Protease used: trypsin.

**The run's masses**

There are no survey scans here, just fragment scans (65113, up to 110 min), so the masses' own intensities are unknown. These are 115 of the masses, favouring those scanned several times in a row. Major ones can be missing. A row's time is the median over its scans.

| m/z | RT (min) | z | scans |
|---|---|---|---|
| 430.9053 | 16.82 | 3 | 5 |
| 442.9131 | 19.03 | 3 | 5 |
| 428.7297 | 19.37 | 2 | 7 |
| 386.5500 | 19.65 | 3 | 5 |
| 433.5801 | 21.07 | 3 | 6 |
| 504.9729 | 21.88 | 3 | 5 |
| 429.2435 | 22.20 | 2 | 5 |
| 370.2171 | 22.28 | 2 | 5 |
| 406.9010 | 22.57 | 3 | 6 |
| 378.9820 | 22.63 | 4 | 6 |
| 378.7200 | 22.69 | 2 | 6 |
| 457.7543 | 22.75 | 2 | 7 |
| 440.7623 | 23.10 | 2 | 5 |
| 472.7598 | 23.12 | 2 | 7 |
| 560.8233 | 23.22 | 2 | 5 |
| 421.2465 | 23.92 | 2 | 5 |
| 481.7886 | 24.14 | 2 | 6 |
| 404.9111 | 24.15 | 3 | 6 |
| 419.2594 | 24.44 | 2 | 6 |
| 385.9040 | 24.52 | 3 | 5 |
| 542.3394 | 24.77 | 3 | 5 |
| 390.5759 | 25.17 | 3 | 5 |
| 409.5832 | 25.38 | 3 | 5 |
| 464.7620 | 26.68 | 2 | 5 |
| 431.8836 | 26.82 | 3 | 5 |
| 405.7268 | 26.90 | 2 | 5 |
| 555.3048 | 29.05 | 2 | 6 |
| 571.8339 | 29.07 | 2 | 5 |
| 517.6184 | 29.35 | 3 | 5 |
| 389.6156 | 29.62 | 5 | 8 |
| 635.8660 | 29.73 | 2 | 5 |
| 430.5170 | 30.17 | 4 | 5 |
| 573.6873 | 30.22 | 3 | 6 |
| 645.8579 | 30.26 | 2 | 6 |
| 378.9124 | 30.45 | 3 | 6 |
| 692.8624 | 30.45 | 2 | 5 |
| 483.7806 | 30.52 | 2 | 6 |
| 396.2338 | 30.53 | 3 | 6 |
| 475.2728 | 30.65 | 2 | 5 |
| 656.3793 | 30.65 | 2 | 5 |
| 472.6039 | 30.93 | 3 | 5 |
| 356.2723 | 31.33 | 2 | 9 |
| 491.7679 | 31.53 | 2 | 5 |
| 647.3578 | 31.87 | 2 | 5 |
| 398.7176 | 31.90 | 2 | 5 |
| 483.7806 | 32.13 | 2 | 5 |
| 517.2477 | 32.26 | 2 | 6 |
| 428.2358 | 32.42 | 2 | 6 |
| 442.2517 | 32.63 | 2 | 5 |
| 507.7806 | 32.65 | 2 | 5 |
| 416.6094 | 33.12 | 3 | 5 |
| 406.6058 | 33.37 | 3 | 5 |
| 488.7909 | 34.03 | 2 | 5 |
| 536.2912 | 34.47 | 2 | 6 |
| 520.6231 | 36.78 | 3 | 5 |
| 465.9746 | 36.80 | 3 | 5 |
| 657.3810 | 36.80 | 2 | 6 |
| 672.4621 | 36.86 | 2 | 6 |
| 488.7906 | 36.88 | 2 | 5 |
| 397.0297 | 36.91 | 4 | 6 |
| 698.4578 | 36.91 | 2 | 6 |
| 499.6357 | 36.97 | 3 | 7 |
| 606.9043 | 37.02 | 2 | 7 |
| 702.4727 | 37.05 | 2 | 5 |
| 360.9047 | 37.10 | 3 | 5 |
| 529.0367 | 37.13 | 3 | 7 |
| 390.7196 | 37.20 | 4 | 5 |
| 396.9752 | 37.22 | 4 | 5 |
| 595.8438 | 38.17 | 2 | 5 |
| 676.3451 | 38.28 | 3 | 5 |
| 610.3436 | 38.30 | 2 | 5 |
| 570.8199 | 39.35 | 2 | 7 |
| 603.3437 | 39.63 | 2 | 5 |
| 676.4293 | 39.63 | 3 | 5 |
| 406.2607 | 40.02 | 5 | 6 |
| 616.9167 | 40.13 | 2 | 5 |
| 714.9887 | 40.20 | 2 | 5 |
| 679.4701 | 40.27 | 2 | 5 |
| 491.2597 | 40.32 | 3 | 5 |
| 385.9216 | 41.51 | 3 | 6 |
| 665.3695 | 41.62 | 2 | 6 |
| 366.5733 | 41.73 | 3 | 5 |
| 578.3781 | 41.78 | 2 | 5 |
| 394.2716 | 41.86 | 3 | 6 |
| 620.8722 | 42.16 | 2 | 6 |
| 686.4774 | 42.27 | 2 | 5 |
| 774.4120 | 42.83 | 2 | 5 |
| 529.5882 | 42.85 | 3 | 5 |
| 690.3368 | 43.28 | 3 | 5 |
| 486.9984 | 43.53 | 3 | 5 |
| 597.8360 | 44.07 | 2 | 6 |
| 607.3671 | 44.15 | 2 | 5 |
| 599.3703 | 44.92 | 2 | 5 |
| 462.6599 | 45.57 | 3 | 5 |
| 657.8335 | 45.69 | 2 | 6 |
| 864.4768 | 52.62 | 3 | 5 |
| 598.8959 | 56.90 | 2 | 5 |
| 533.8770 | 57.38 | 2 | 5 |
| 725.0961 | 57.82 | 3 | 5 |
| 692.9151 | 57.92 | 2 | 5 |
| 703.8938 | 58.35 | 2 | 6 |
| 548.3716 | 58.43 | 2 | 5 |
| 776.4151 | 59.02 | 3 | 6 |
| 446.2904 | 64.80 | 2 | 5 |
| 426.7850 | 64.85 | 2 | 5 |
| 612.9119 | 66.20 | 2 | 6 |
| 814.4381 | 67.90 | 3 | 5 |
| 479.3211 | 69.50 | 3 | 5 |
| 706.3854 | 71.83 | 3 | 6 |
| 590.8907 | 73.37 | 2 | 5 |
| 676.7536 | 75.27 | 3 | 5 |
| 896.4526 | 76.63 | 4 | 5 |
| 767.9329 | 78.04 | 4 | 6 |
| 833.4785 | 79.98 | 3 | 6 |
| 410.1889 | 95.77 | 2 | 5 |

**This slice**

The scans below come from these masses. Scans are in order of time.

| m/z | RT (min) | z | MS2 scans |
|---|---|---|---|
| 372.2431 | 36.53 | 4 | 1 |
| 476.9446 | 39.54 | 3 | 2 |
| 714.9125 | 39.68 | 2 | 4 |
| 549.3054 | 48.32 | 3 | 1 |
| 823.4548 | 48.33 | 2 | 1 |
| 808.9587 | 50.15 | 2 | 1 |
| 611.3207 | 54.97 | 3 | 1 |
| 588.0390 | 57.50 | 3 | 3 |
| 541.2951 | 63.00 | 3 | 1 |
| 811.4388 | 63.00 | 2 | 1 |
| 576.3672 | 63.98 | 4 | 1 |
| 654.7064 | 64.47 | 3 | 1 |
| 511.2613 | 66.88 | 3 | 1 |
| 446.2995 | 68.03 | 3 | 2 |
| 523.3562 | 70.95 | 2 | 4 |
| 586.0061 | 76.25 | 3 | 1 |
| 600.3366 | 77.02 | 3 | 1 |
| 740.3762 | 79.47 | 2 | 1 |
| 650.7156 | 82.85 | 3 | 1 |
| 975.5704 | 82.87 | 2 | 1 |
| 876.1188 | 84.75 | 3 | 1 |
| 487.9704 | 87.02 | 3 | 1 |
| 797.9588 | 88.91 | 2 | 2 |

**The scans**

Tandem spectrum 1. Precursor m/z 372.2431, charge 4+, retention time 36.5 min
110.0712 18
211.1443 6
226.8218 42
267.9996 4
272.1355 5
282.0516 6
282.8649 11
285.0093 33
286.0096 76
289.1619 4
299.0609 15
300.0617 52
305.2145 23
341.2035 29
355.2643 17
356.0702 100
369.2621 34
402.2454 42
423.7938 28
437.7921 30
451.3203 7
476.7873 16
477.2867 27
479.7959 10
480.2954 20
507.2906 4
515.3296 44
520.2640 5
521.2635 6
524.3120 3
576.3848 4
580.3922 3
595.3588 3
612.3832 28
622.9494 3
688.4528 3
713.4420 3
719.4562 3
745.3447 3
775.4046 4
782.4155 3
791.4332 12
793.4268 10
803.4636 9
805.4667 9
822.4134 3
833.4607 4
Fragment ions: 289.1619 [y2 +NR], 402.2454 [y3 +L], 515.3296 [y4 +L], 612.3832 [y5 +P], 369.2621 [b1++ +[TMTpro]-K[TMTpro]], 437.7921 [b2++ +H], 272.1355 [y2-NH3], 595.3588 [y5-NH3], 110.0712 [immonium H], 305.2145 [tag ion]
Best match: [TMTpro]-K[TMTpro]HPLLNR [fairly high]

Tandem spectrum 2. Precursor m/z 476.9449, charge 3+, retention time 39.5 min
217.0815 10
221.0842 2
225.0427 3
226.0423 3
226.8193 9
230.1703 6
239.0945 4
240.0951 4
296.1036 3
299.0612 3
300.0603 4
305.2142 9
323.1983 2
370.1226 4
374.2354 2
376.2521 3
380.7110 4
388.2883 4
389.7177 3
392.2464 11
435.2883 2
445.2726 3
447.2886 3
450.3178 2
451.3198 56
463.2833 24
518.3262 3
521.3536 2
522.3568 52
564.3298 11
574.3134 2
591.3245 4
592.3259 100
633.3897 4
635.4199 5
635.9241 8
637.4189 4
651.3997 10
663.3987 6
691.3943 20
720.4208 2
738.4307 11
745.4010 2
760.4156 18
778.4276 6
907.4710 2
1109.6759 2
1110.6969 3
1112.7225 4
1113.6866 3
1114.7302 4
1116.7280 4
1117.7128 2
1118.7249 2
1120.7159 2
Fragment ions: 451.3198 [y1 +K[TMTpro]], 522.3568 [y2 +A], 651.3997 [y3 +E], 738.4307 [y4 +S], 392.2464 [b1 +[TMTpro]-S], 463.2833 [b2 +A], 592.3259 [b3 +E], 691.3943 [b4 +V], 778.4276 [b5 +S], 907.4710 [b6 +E], 633.3897 [y3-H2O], 720.4208 [y4-H2O], 445.2726 [b2-H2O], 574.3134 [b3-H2O], 760.4156 [b5-H2O], 435.2883 [a2], 564.3298 [a3], 663.3987 [a4], 217.0815 [internal SE], 305.2142 [tag ion]
Best match: [TMTpro]-SAEVSEAK[TMTpro] [high]

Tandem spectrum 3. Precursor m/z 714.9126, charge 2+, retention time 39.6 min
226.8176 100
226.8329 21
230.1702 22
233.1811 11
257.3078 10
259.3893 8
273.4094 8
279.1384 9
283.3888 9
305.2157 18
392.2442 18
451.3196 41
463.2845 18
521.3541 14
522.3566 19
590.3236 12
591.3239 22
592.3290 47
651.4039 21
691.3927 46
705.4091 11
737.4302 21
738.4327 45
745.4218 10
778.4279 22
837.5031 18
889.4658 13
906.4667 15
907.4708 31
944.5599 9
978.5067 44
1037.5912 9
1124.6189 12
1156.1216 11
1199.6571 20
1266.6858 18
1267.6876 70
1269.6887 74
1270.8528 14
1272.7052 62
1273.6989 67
The same neutral mass as scan 2, at another charge and at about the same time. The peaks in common include scan 2's b3, b4, b5, b6, y1, y2, y3 and y4.
Fragment ions: 451.3196 [y1 +K[TMTpro]], 522.3566 [y2 +A], 651.4039 [y3 +E], 738.4327 [y4 +S], 837.5031 [y5 +V], 1037.5912 [y7 +AE], 392.2442 [b1 +[TMTpro]-S], 463.2845 [b2 +A], 592.3290 [b3 +E], 691.3927 [b4 +V], 778.4279 [b5 +S], 907.4708 [b6 +E], 978.5067 [b7 +A], 889.4658 [b6-H2O], 305.2157 [tag ion]
Best match: [TMTpro]-SAEVSEAK[TMTpro] [high]

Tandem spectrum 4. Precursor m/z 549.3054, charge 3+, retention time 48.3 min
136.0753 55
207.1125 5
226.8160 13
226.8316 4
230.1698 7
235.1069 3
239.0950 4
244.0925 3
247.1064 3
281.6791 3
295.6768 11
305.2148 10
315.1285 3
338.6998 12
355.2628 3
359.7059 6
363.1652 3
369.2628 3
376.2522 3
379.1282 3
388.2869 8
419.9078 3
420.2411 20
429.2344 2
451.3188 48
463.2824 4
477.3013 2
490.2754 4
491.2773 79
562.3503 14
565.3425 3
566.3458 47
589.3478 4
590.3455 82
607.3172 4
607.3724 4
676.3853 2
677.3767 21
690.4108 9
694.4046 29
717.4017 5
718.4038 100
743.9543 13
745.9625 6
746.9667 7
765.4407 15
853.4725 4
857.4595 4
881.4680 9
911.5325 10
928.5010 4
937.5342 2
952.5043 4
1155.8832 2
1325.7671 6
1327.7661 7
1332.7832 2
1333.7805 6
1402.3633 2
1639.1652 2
Fragment ions: 451.3188 [y1 +K[TMTpro]], 566.3458 [y2 +D], 694.4046 [y3 +Q], 765.4407 [y4 +A], 928.5010 [y5 +Y], 420.2411 [b1 +[TMTpro]-D], 491.2773 [b2 +A], 590.3455 [b3 +V], 718.4038 [b4 +Q], 881.4680 [b5 +Y], 952.5043 [b6 +A], 677.3767 [y3-NH3], 338.6998 [y3-H2O++], 463.2824 [a2], 562.3503 [a3], 690.4108 [a4], 853.4725 [a5], 207.1125 [internal YA-CO], 235.1069 [internal YA], 244.0925 [internal QD], 315.1285 [internal AQD], 363.1652 [internal QYA], 136.0753 [immonium Y], 305.2148 [tag ion]
Best match: [TMTpro]-DAVQYAQDK[TMTpro] [high]

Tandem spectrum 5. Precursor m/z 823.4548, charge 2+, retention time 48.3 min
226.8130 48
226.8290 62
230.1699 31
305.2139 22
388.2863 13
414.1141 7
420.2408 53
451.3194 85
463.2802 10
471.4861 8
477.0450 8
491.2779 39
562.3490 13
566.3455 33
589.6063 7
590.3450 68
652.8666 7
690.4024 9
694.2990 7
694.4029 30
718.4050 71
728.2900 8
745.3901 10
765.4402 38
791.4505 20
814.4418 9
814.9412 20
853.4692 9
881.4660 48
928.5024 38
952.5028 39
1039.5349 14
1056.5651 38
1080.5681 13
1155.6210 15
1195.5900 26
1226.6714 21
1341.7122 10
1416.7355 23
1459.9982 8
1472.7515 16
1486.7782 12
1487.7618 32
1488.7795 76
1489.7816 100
The same neutral mass as scan 4, at another charge and at about the same time. The peaks in common include scan 4's b4, b5, b6, y1, y2, y3, y4 and y5.
Fragment ions: 451.3194 [y1 +K[TMTpro]], 566.3455 [y2 +D], 694.4029 [y3 +Q], 765.4402 [y4 +A], 928.5024 [y5 +Y], 1056.5651 [y6 +Q], 1155.6210 [y7 +V], 1226.6714 [y8 +A], 420.2408 [b1 +[TMTpro]-D], 491.2779 [b2 +A], 590.3450 [b3 +V], 718.4050 [b4 +Q], 881.4660 [b5 +Y], 952.5028 [b6 +A], 1080.5681 [b7 +Q], 1195.5900 [b8 +D], 1039.5349 [y6-NH3], 463.2802 [a2], 562.3490 [a3], 853.4692 [a5], 814.4418 [parent-H2O++], 814.9412 [parent-NH3++], 305.2139 [tag ion]
Best match: [TMTpro]-DAVQYAQDK[TMTpro] [high]

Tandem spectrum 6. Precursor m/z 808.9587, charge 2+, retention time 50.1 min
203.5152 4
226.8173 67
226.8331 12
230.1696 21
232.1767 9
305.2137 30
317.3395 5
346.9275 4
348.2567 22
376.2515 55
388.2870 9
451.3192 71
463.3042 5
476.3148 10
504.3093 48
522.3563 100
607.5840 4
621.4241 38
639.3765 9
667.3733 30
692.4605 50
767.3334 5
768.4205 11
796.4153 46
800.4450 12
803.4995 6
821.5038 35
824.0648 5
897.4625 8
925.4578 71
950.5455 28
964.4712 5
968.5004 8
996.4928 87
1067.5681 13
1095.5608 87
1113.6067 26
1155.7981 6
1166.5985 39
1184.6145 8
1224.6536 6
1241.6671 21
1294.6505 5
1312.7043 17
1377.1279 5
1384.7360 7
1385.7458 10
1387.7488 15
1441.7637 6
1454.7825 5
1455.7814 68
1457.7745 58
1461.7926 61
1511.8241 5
Fragment ions: 451.3192 [y1 +K[TMTpro]], 522.3563 [y2 +A], 621.4241 [y3 +V], 692.4605 [y4 +A], 821.5038 [y5 +E], 950.5455 [y6 +E], 1113.6067 [y7 +Y], 1241.6671 [y8 +Q], 376.2515 [b1 +[TMTpro]-A], 504.3093 [b2 +Q], 667.3733 [b3 +Y], 796.4153 [b4 +E], 925.4578 [b5 +E], 996.4928 [b6 +A], 1095.5608 [b7 +V], 1166.5985 [b8 +A], 803.4995 [y5-H2O], 348.2567 [a1], 476.3148 [a2], 639.3765 [a3], 768.4205 [a4], 897.4625 [a5], 968.5004 [a6], 1067.5681 [a7], 800.4450 [parent-NH3++], 305.2137 [tag ion]
Best match: [TMTpro]-AQYEEAVAK[TMTpro] [high]

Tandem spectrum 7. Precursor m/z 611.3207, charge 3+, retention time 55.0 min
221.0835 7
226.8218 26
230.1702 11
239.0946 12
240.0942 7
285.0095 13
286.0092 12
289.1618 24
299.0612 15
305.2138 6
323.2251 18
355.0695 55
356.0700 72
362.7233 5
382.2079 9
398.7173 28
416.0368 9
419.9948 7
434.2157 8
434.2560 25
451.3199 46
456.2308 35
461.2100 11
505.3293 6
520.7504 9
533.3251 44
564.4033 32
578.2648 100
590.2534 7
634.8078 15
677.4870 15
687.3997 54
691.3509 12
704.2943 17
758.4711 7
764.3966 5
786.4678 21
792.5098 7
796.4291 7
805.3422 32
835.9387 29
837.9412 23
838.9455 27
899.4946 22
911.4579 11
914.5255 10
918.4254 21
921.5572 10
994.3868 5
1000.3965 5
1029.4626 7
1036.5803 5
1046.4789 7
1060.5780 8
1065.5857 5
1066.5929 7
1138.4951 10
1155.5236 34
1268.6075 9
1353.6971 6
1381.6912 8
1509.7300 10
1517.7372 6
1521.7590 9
Fragment ions: 289.1618 [y2 +NR], 461.2100 [y4 +GD], 590.2534 [y5 +E], 704.2943 [y6 +N], 805.3422 [y7 +T], 918.4254 [y8 +L], 1046.4789 [y9 +Q], 434.2560 [b1 +[TMTpro]-E], 533.3251 [b2 +V], 687.3997 [b4 +PG], 786.4678 [b5 +V], 914.5255 [b6 +Q], 1029.4626 [y9-NH3], 505.3293 [a2], 758.4711 [a5], 382.2079 [internal PGVQ], 305.2138 [tag ion]
Best match: [TMTpro]-EVPGVQLTNEGDNR [high]

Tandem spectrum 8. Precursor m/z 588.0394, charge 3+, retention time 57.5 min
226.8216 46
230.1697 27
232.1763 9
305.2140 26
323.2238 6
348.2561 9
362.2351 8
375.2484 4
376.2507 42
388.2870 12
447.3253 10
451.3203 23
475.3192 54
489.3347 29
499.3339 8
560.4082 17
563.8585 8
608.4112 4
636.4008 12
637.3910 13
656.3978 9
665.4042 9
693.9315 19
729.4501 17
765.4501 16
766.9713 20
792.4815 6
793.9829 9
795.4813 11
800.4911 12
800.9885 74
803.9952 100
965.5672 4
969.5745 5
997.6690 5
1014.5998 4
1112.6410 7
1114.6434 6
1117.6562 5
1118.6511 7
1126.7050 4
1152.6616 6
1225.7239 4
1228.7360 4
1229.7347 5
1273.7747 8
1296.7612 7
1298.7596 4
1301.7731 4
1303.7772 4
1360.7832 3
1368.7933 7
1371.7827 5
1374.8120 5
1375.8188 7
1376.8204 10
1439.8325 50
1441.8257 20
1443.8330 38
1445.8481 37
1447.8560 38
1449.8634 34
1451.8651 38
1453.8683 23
Fragment ions: 451.3203 [y1 +K[TMTpro]], 997.6690 [y3 +NK[TMTpro]], 499.3339 [y3++], 1126.7050 [y4 +E], 563.8585 [y4++], 1273.7747 [y5 +F], 637.3910 [y5++], 693.9315 [y6++ +I], 376.2507 [b1 +[TMTpro]-A], 489.3347 [b2 +I], 636.4008 [b3 +F], 765.4501 [b4 +E], 656.3978 [b6++ +NK[TMTpro]], 348.2561 [a1], 608.4112 [a3], 305.2140 [tag ion]
Best match: [TMTpro]-AIFENK[TMTpro]K[TMTpro] [high]

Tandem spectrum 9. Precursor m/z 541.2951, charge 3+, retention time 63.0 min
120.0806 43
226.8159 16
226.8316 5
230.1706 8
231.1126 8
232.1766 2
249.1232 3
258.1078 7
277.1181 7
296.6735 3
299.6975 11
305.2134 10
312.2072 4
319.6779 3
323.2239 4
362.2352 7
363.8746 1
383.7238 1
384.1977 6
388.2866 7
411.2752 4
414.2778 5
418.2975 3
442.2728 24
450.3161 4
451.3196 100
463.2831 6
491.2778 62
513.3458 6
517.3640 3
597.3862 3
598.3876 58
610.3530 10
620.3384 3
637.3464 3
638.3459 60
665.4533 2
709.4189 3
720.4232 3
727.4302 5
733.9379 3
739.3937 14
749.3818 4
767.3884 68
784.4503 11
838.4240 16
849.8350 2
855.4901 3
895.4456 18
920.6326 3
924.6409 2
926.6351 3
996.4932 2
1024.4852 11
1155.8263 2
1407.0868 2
Fragment ions: 451.3196 [y1 +K[TMTpro]], 598.3876 [y2 +F], 299.6975 [y2++], 727.4302 [y3 +E], 784.4503 [y4 +G], 855.4901 [y5 +A], 362.2352 [b1 +[TMTpro]-G], 491.2778 [b2 +E], 638.3459 [b3 +F], 767.3884 [b4 +E], 838.4240 [b5 +A], 895.4456 [b6 +G], 1024.4852 [b7 +E], 709.4189 [y3-H2O], 383.7238 [y4-H2O++], 620.3384 [b3-H2O], 749.3818 [b4-H2O], 463.2831 [a2], 610.3530 [a3], 739.3937 [a4], 996.4932 [a7], 249.1232 [internal EF-CO], 258.1078 [internal EAG], 277.1181 [internal EF], 120.0806 [immonium F], 305.2134 [tag ion]
Best match: [TMTpro]-GEFEAGEFK[TMTpro] [high]

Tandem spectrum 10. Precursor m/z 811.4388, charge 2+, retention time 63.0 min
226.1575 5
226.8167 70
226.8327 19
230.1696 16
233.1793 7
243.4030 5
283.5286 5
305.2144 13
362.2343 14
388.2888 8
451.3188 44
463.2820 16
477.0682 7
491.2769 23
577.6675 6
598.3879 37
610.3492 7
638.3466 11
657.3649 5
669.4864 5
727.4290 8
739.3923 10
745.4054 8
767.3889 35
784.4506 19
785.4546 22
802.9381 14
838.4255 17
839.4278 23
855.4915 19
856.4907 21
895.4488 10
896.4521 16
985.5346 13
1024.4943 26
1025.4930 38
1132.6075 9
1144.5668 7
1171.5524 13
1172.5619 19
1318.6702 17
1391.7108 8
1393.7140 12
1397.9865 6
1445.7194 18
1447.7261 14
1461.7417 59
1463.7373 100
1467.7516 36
The same neutral mass as scan 9, at another charge and at about the same time. The peaks in common include that scan's b5, b6, b7, y1, y2, y3, y4 and y5.
Fragment ions: 451.3188 [y1 +K[TMTpro]], 598.3879 [y2 +F], 727.4290 [y3 +E], 784.4506 [y4 +G], 855.4915 [y5 +A], 362.2343 [b1 +[TMTpro]-G], 491.2769 [b2 +E], 638.3466 [b3 +F], 767.3889 [b4 +E], 838.4255 [b5 +A], 895.4488 [b6 +G], 1024.4943 [b7 +E], 1171.5524 [b8 +F], 463.2820 [a2], 610.3492 [a3], 739.3923 [a4], 305.2144 [tag ion]
Best match: [TMTpro]-GEFEAGEFK[TMTpro] [high]

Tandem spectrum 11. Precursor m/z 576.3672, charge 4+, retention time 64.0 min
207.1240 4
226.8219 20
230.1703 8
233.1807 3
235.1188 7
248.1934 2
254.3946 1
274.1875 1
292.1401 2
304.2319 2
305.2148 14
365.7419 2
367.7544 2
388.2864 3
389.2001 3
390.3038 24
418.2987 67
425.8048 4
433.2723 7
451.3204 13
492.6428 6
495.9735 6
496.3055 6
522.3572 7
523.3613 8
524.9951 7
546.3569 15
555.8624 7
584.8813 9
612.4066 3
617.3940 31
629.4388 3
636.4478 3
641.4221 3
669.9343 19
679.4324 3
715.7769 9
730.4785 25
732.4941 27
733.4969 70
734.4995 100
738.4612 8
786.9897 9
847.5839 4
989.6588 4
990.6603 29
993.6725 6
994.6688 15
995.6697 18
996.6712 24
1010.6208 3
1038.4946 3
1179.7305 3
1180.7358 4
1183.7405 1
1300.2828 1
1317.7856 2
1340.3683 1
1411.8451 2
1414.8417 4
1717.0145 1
Fragment ions: 451.3204 [y1 +K[TMTpro]], 679.4324 [y3 +EV], 584.8813 [y5++ +GK[TMTpro]], 641.4221 [y6++ +L], 669.9343 [y7++ +G], 738.4612 [y8++ +H], 492.6428 [y8+++], 786.9897 [y9++ +P], 524.9951 [y9+++], 433.2723 [b2 +[TMTpro]-GA], 546.3569 [b3 +I], 617.3940 [b4 +A], 730.4785 [b5 +L], 292.1401 [internal PHG], 305.2148 [tag ion]
Best match: [TMTpro]-GAIALPHGLGK[TMTpro]EVK[TMTpro] [high]

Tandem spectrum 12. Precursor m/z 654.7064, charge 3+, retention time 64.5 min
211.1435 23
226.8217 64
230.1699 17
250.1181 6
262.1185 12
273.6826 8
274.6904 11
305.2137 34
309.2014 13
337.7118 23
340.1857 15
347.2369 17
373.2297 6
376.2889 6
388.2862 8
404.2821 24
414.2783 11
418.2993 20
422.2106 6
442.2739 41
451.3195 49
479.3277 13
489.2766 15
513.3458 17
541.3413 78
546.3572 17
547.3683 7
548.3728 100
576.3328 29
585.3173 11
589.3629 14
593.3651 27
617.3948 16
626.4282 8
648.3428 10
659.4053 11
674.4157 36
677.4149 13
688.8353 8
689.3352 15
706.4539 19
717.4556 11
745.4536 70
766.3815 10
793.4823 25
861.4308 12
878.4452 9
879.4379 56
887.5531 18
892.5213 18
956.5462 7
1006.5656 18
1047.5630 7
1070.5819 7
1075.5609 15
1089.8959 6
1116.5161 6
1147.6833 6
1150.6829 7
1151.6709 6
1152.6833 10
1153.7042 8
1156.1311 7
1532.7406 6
Fragment ions: 451.3195 [y1 +K[TMTpro]], 548.3728 [y2 +P], 274.6904 [y2++], 677.4149 [y3 +E], 887.5531 [y5 +PL], 404.2821 [b1 +[TMTpro]-V], 576.3328 [b3 +GN[Deamidated]], 879.4379 [b6 +STD], 1075.5609 [b8 +PV], 659.4053 [y3-H2O], 861.4308 [b6-H2O], 376.2889 [a1], 1047.5630 [a8], 340.1857 [internal PLE], 305.2137 [tag ion]
Best match: [TMTpro]-VGN[Deamidated]STDPVPLEPK[TMTpro] [high]

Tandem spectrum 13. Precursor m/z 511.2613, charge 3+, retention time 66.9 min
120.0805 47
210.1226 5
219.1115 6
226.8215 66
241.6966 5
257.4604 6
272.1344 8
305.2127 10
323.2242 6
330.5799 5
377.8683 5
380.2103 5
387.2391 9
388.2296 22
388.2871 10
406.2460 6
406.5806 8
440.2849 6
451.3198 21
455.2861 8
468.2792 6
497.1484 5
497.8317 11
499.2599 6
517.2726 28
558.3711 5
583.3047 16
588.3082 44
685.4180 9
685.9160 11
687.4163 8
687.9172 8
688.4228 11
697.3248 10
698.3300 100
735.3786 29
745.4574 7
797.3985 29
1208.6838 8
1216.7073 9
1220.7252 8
Fragment ions: 388.2296 [y3 +VNR], 517.2726 [y4 +E], 588.3082 [y5 +A], 735.3786 [y6 +F], 468.2792 [b1 +[TMTpro]-Y], 583.3047 [b2 +D], 698.3300 [b3 +D], 797.3985 [b4 +V], 272.1344 [y2-NH3], 499.2599 [y4-H2O], 440.2849 [a1], 219.1115 [internal FA], 120.0805 [immonium F], 305.2127 [tag ion]
Best match: [TMTpro]-YDDVFAEVNR [high]

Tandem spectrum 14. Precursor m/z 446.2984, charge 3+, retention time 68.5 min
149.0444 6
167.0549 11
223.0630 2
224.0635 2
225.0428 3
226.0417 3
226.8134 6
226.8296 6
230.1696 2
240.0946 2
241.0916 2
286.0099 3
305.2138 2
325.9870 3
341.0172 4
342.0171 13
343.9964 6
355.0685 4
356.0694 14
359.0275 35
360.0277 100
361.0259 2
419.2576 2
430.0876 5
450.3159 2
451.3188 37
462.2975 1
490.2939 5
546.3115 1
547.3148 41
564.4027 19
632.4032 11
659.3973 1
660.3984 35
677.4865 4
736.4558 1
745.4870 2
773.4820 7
Fragment ions: 451.3188 [y1 +K[TMTpro]], 564.4027 [y2 +L], 677.4865 [y3 +L], 419.2576 [b2 +[TMTpro]-GG], 490.2939 [b3 +A], 547.3148 [b4 +G], 660.3984 [b5 +L], 773.4820 [b6 +L], 462.2975 [a3], 632.4032 [a5], 745.4870 [a6], 305.2138 [tag ion]
Best match: [TMTpro]-GGAGLLLK[TMTpro] [high]

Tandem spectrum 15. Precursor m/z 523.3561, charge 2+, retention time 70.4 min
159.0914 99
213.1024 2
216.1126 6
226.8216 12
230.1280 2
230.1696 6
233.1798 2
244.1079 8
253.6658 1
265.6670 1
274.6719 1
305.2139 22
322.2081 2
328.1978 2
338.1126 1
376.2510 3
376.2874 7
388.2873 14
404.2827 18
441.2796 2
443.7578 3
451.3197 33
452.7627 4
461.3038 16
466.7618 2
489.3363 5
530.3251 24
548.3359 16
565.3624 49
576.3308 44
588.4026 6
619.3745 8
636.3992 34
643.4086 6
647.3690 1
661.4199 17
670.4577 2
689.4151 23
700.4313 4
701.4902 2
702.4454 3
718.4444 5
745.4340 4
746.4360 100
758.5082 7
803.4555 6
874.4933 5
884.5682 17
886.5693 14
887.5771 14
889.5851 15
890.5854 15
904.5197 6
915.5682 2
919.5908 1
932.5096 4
Fragment ions: 670.4577 [y6], 376.2510 [b1 +[TMTpro]-A], 489.3363 [b2 +L], 588.4026 [b3 +V], 701.4902 [b4 +L], 758.5082 [b5 +G], 328.1978 [y3-NH3], 441.2796 [y4-NH3], 305.2139 [tag ion]
Best match: [TMTpro]-ALVLGIR [low]; alternatively [TMTpro]-ALVLGLR [very low]
I/L variants: identical fragment masses.

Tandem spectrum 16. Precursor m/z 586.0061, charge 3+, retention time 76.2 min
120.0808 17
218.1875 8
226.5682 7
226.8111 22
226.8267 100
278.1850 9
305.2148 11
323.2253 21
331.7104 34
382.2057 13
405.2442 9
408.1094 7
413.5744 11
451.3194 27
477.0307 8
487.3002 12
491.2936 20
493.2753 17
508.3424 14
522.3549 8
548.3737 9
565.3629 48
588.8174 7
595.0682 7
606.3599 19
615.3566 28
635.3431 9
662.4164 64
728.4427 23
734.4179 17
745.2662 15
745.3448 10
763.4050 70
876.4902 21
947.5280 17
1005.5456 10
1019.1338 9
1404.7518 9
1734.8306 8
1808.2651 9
Fragment ions: 451.3194 [y1 +K[TMTpro]], 508.3424 [y2 +G], 565.3629 [y3 +G], 662.4164 [y4 +P], 331.7104 [y4++], 405.2442 [y5++ +F], 491.2936 [b1 +[TMTpro]-W], 635.3431 [b3 +SG], 763.4050 [b4 +Q], 876.4902 [b5 +L], 947.5280 [b6 +A], 120.0808 [immonium F], 305.2148 [tag ion]
Best match: [TMTpro]-WSGQLAFPGGK[TMTpro] [high]

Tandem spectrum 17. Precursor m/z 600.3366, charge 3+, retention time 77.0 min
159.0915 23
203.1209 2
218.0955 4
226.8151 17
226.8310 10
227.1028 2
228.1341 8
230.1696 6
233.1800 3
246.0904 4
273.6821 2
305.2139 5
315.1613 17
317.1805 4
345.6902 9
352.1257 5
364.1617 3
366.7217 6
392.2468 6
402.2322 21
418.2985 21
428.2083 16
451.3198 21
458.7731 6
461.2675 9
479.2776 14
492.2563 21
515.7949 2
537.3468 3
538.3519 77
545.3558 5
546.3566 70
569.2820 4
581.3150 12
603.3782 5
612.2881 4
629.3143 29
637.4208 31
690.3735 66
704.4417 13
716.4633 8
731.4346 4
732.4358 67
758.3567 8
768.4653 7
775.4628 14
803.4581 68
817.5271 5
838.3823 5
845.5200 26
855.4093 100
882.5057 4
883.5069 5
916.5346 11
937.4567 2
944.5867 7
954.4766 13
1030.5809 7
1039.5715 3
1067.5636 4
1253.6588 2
Fragment ions: 492.2563 [y4], 629.3143 [y5 +H], 315.1613 [y5++], 758.3567 [y6 +E], 855.4093 [y7 +P], 428.2083 [y7++], 954.4766 [y8 +V], 1067.5636 [y9 +L], 418.2985 [b1 +[TMTpro]-L], 546.3566 [b2 +Q], 732.4358 [b3 +W], 845.5200 [b4 +L], 944.5867 [b5 +V], 612.2881 [y5-NH3], 838.3823 [y7-NH3], 937.4567 [y8-NH3], 704.4417 [a3], 817.5271 [a4], 227.1028 [internal PE], 364.1617 [internal PEH], 159.0915 [immonium W], 305.2139 [tag ion]
Best match: [TMTpro]-LQWLVPEHGPYR [high]

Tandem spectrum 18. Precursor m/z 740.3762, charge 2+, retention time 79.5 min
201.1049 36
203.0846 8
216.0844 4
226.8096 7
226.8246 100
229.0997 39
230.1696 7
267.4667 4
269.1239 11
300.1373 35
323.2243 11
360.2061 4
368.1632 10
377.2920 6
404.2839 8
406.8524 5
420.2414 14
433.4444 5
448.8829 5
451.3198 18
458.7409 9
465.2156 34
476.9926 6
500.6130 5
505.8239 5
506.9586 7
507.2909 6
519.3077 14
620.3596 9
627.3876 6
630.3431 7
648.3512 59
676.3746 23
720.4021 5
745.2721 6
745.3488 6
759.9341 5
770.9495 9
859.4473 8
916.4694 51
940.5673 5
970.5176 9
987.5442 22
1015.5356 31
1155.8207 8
Fragment ions: 368.1632 [y3 +MAF], 465.2156 [y4 +P], 420.2414 [b1 +[TMTpro]-D], 519.3077 [b2 +V], 648.3512 [b3 +E], 859.4473 [b5 +PN], 916.4694 [b6 +G], 1015.5356 [b7 +V], 630.3431 [b3-H2O], 620.3596 [a3], 987.5442 [a7], 269.1239 [internal PNG], 300.1373 [internal PMA]
Best match: [TMTpro]-DVEPNGVPMAF [high]

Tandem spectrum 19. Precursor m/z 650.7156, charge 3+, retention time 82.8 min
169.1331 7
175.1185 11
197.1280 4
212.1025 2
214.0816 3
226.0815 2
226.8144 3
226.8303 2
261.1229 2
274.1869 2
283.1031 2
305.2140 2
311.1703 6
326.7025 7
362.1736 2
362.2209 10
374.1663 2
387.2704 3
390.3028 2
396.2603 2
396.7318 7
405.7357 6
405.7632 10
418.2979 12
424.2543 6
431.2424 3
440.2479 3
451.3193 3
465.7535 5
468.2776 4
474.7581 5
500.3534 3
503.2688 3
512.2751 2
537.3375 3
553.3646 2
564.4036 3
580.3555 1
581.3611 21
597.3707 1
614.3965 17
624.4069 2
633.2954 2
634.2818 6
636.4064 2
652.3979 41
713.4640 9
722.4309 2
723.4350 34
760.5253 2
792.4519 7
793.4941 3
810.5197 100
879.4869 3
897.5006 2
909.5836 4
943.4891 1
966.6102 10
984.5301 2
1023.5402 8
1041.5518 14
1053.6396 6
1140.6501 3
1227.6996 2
Fragment ions: 175.1185 [y1 +R], 274.1869 [y2 +V], 387.2704 [y3 +L], 500.3534 [y4 +L], 614.3965 [y5 +N], 713.4640 [y6 +V], 810.5197 [y7 +P], 405.7632 [y7++], 909.5836 [y8 +V], 966.6102 [y9 +G], 1053.6396 [y10 +S], 1227.6996 [y12 +SS], 418.2979 [b1 +[TMTpro]-L], 581.3611 [b2 +Y], 652.3979 [b3 +A], 723.4350 [b4 +A], 897.5006 [b6 +SS], 984.5301 [b7 +S], 1041.5518 [b8 +G], 597.3707 [y5-NH3], 793.4941 [y7-NH3], 792.4519 [b5-H2O], 879.4869 [b6-H2O], 1023.5402 [b8-H2O], 390.3028 [a1], 553.3646 [a2], 624.4069 [a3], 169.1331 [internal VP-CO], 197.1280 [internal VP], 311.1703 [internal PVN], 424.2543 [internal PVNL], 537.3375 [internal PVNLL], 636.4064 [internal PVNLLV], 305.2140 [tag ion]
Best match: [TMTpro]-LYAASSSGVPVNLLVR [high]

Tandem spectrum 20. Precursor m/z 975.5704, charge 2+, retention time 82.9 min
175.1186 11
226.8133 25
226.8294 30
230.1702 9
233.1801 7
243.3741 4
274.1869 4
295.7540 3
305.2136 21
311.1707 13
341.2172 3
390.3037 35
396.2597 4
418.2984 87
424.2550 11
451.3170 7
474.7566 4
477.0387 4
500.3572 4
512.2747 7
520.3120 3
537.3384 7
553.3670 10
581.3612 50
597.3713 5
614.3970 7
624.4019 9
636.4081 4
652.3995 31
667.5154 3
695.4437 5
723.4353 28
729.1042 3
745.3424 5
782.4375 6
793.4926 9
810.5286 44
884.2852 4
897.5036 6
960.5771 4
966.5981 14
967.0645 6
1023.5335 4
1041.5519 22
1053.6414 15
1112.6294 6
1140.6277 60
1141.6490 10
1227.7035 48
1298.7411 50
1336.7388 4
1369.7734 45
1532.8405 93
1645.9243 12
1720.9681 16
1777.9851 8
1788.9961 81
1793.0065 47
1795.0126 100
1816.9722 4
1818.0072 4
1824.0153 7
The same neutral mass as scan 19, at another charge and at about the same time. Recurring here: scan 19's b6, b8, y1, y2, y4, y5, y10 and y12.
Fragment ions: 175.1186 [y1 +R], 274.1869 [y2 +V], 500.3572 [y4 +LL], 614.3970 [y5 +N], 1053.6414 [y10], 1227.7035 [y12 +SS], 1298.7411 [y13 +A], 1369.7734 [y14 +A], 1532.8405 [y15 +Y], 418.2984 [b1 +[TMTpro]-L], 581.3612 [b2 +Y], 652.3995 [b3 +A], 723.4353 [b4 +A], 897.5036 [b6 +SS], 1041.5519 [b8 +SG], 1140.6277 [b9 +V], 1336.7388 [b11 +PV], 597.3713 [y5-NH3], 793.4926 [y7-NH3], 1023.5335 [b8-H2O], 390.3037 [a1], 553.3670 [a2], 624.4019 [a3], 695.4437 [a4], 1112.6294 [a9], 967.0645 [parent-NH3++], 311.1707 [internal PVN], 341.2172 [internal NLL], 424.2550 [internal PVNL], 537.3384 [internal PVNLL], 636.4081 [internal PVNLLV], 305.2136 [tag ion]
Best match: [TMTpro]-LYAASSSGVPVNLLVR [high]

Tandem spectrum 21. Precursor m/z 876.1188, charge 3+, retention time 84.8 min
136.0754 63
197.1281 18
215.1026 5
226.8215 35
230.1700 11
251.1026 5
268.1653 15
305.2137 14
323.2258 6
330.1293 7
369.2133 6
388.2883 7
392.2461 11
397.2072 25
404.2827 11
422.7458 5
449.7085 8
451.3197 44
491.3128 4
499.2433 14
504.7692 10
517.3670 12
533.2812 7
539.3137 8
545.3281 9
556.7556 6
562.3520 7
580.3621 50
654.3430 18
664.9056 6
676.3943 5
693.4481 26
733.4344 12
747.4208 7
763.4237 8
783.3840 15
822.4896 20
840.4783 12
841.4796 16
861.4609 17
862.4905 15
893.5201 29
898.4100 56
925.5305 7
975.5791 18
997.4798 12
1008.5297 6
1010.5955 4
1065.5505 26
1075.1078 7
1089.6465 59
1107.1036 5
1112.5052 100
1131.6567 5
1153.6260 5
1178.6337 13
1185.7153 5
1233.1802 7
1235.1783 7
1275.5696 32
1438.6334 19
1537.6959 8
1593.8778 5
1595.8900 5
Fragment ions: 451.3197 [y1 +K[TMTpro]], 580.3621 [y2 +E], 693.4481 [y3 +I], 822.4896 [y4 +E], 893.5201 [y5 +A], 1089.6465 [y7 +PV], 545.3281 [y7++], 676.3943 [y9++ +YV], 392.2461 [b1 +[TMTpro]-S], 539.3137 [b2 +F], 654.3430 [b3 +D], 783.3840 [b4 +E], 898.4100 [b5 +D], 997.4798 [b6 +V], 1112.5052 [b7 +D], 1275.5696 [b8 +Y], 1438.6334 [b9 +Y], 1537.6959 [b10 +V], 562.3520 [y2-H2O], 197.1281 [internal VP], 215.1026 [internal DV], 268.1653 [internal PVA], 330.1293 [internal DVD], 397.2072 [internal PVAE], 136.0754 [immonium Y], 305.2137 [tag ion]
Best match: [TMTpro]-SFDEDVDYYVPVAEIEK[TMTpro] [high]

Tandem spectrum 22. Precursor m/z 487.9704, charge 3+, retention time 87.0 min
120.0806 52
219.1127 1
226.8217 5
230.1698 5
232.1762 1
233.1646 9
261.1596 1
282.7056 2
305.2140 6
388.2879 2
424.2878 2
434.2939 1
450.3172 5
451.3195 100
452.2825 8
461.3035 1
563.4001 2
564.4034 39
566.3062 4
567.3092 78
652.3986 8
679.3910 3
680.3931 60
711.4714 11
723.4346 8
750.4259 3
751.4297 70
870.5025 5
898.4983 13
Fragment ions: 451.3195 [y1 +K[TMTpro]], 564.4034 [y2 +I], 282.7056 [y2++], 711.4714 [y3 +F], 452.2825 [b1 +[TMTpro]-F], 567.3092 [b2 +D], 680.3931 [b3 +L], 751.4297 [b4 +A], 898.4983 [b5 +F], 434.2939 [y1-NH3], 424.2878 [a1], 652.3986 [a3], 723.4346 [a4], 870.5025 [a5], 219.1127 [internal AF], 233.1646 [internal FI-CO], 261.1596 [internal FI], 120.0806 [immonium F], 305.2140 [tag ion]
Best match: [TMTpro]-FDLAFIK[TMTpro] [high]

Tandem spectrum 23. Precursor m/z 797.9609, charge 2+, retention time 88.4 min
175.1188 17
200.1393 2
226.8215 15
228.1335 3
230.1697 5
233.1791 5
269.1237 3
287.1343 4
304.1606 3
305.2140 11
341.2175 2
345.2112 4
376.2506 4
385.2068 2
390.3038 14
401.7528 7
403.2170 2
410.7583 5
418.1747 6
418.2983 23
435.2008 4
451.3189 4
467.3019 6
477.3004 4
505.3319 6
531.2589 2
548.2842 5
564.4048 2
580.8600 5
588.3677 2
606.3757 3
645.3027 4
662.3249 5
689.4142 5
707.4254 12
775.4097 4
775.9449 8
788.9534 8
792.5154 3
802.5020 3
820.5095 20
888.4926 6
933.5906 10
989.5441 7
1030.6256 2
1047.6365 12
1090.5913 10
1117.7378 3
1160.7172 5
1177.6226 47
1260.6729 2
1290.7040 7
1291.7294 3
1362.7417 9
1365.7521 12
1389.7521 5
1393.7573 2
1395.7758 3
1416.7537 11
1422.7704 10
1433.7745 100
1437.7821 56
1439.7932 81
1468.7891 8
Fragment ions: 175.1188 [y1 +R], 304.1606 [y2 +E], 435.2008 [y3 +M], 548.2842 [y4 +L], 662.3249 [y5 +N], 775.4097 [y6 +L], 888.4926 [y7 +L], 989.5441 [y8 +T], 1090.5913 [y9 +T], 1177.6226 [y10 +S], 418.2983 [b1 +[TMTpro]-I], 505.3319 [b2 +S], 606.3757 [b3 +T], 707.4254 [b4 +T], 820.5095 [b5 +L], 933.5906 [b6 +L], 1047.6365 [b7 +N], 1160.7172 [b8 +L], 287.1343 [y2-NH3], 418.1747 [y3-NH3], 531.2589 [y4-NH3], 645.3027 [y5-NH3], 588.3677 [b3-H2O], 689.4142 [b4-H2O], 802.5020 [b5-H2O], 390.3038 [a1], 792.5154 [a5], 788.9534 [parent-H2O++], 341.2175 [internal LLN], 403.2170 [internal STTL], 305.2140 [tag ion]
Best match: [TMTpro]-ISTTLLNLMER [high]

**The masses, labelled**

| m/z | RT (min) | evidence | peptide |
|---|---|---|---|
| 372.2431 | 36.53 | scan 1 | [TMTpro]-K[TMTpro]HPLLNR |
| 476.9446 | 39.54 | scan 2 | [TMTpro]-SAEVSEAK[TMTpro] |
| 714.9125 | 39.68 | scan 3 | [TMTpro]-SAEVSEAK[TMTpro] |
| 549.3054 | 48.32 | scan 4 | [TMTpro]-DAVQYAQDK[TMTpro] |
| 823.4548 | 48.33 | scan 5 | [TMTpro]-DAVQYAQDK[TMTpro] |
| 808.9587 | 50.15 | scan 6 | [TMTpro]-AQYEEAVAK[TMTpro] |
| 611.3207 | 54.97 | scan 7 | [TMTpro]-EVPGVQLTNEGDNR |
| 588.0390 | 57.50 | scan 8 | [TMTpro]-AIFENK[TMTpro]K[TMTpro] |
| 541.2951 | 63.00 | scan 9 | [TMTpro]-GEFEAGEFK[TMTpro] |
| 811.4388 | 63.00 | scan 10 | [TMTpro]-GEFEAGEFK[TMTpro] |
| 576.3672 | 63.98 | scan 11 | [TMTpro]-GAIALPHGLGK[TMTpro]EVK[TMTpro] |
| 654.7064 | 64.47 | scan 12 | [TMTpro]-VGN[Deamidated]STDPVPLEPK[TMTpro] |
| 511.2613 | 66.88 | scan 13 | [TMTpro]-YDDVFAEVNR |
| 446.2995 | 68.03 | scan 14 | [TMTpro]-GGAGLLLK[TMTpro] |
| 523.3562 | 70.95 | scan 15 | [TMTpro]-ALVLGIR (I or L uncertain) |
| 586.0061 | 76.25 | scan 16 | [TMTpro]-WSGQLAFPGGK[TMTpro] |
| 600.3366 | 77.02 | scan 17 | [TMTpro]-LQWLVPEHGPYR |
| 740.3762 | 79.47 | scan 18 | [TMTpro]-DVEPNGVPMAF |
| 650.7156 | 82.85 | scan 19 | [TMTpro]-LYAASSSGVPVNLLVR |
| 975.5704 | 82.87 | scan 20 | [TMTpro]-LYAASSSGVPVNLLVR |
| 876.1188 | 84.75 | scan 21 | [TMTpro]-SFDEDVDYYVPVAEIEK[TMTpro] |
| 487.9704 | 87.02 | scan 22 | [TMTpro]-FDLAFIK[TMTpro] |
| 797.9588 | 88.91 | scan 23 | [TMTpro]-ISTTLLNLMER |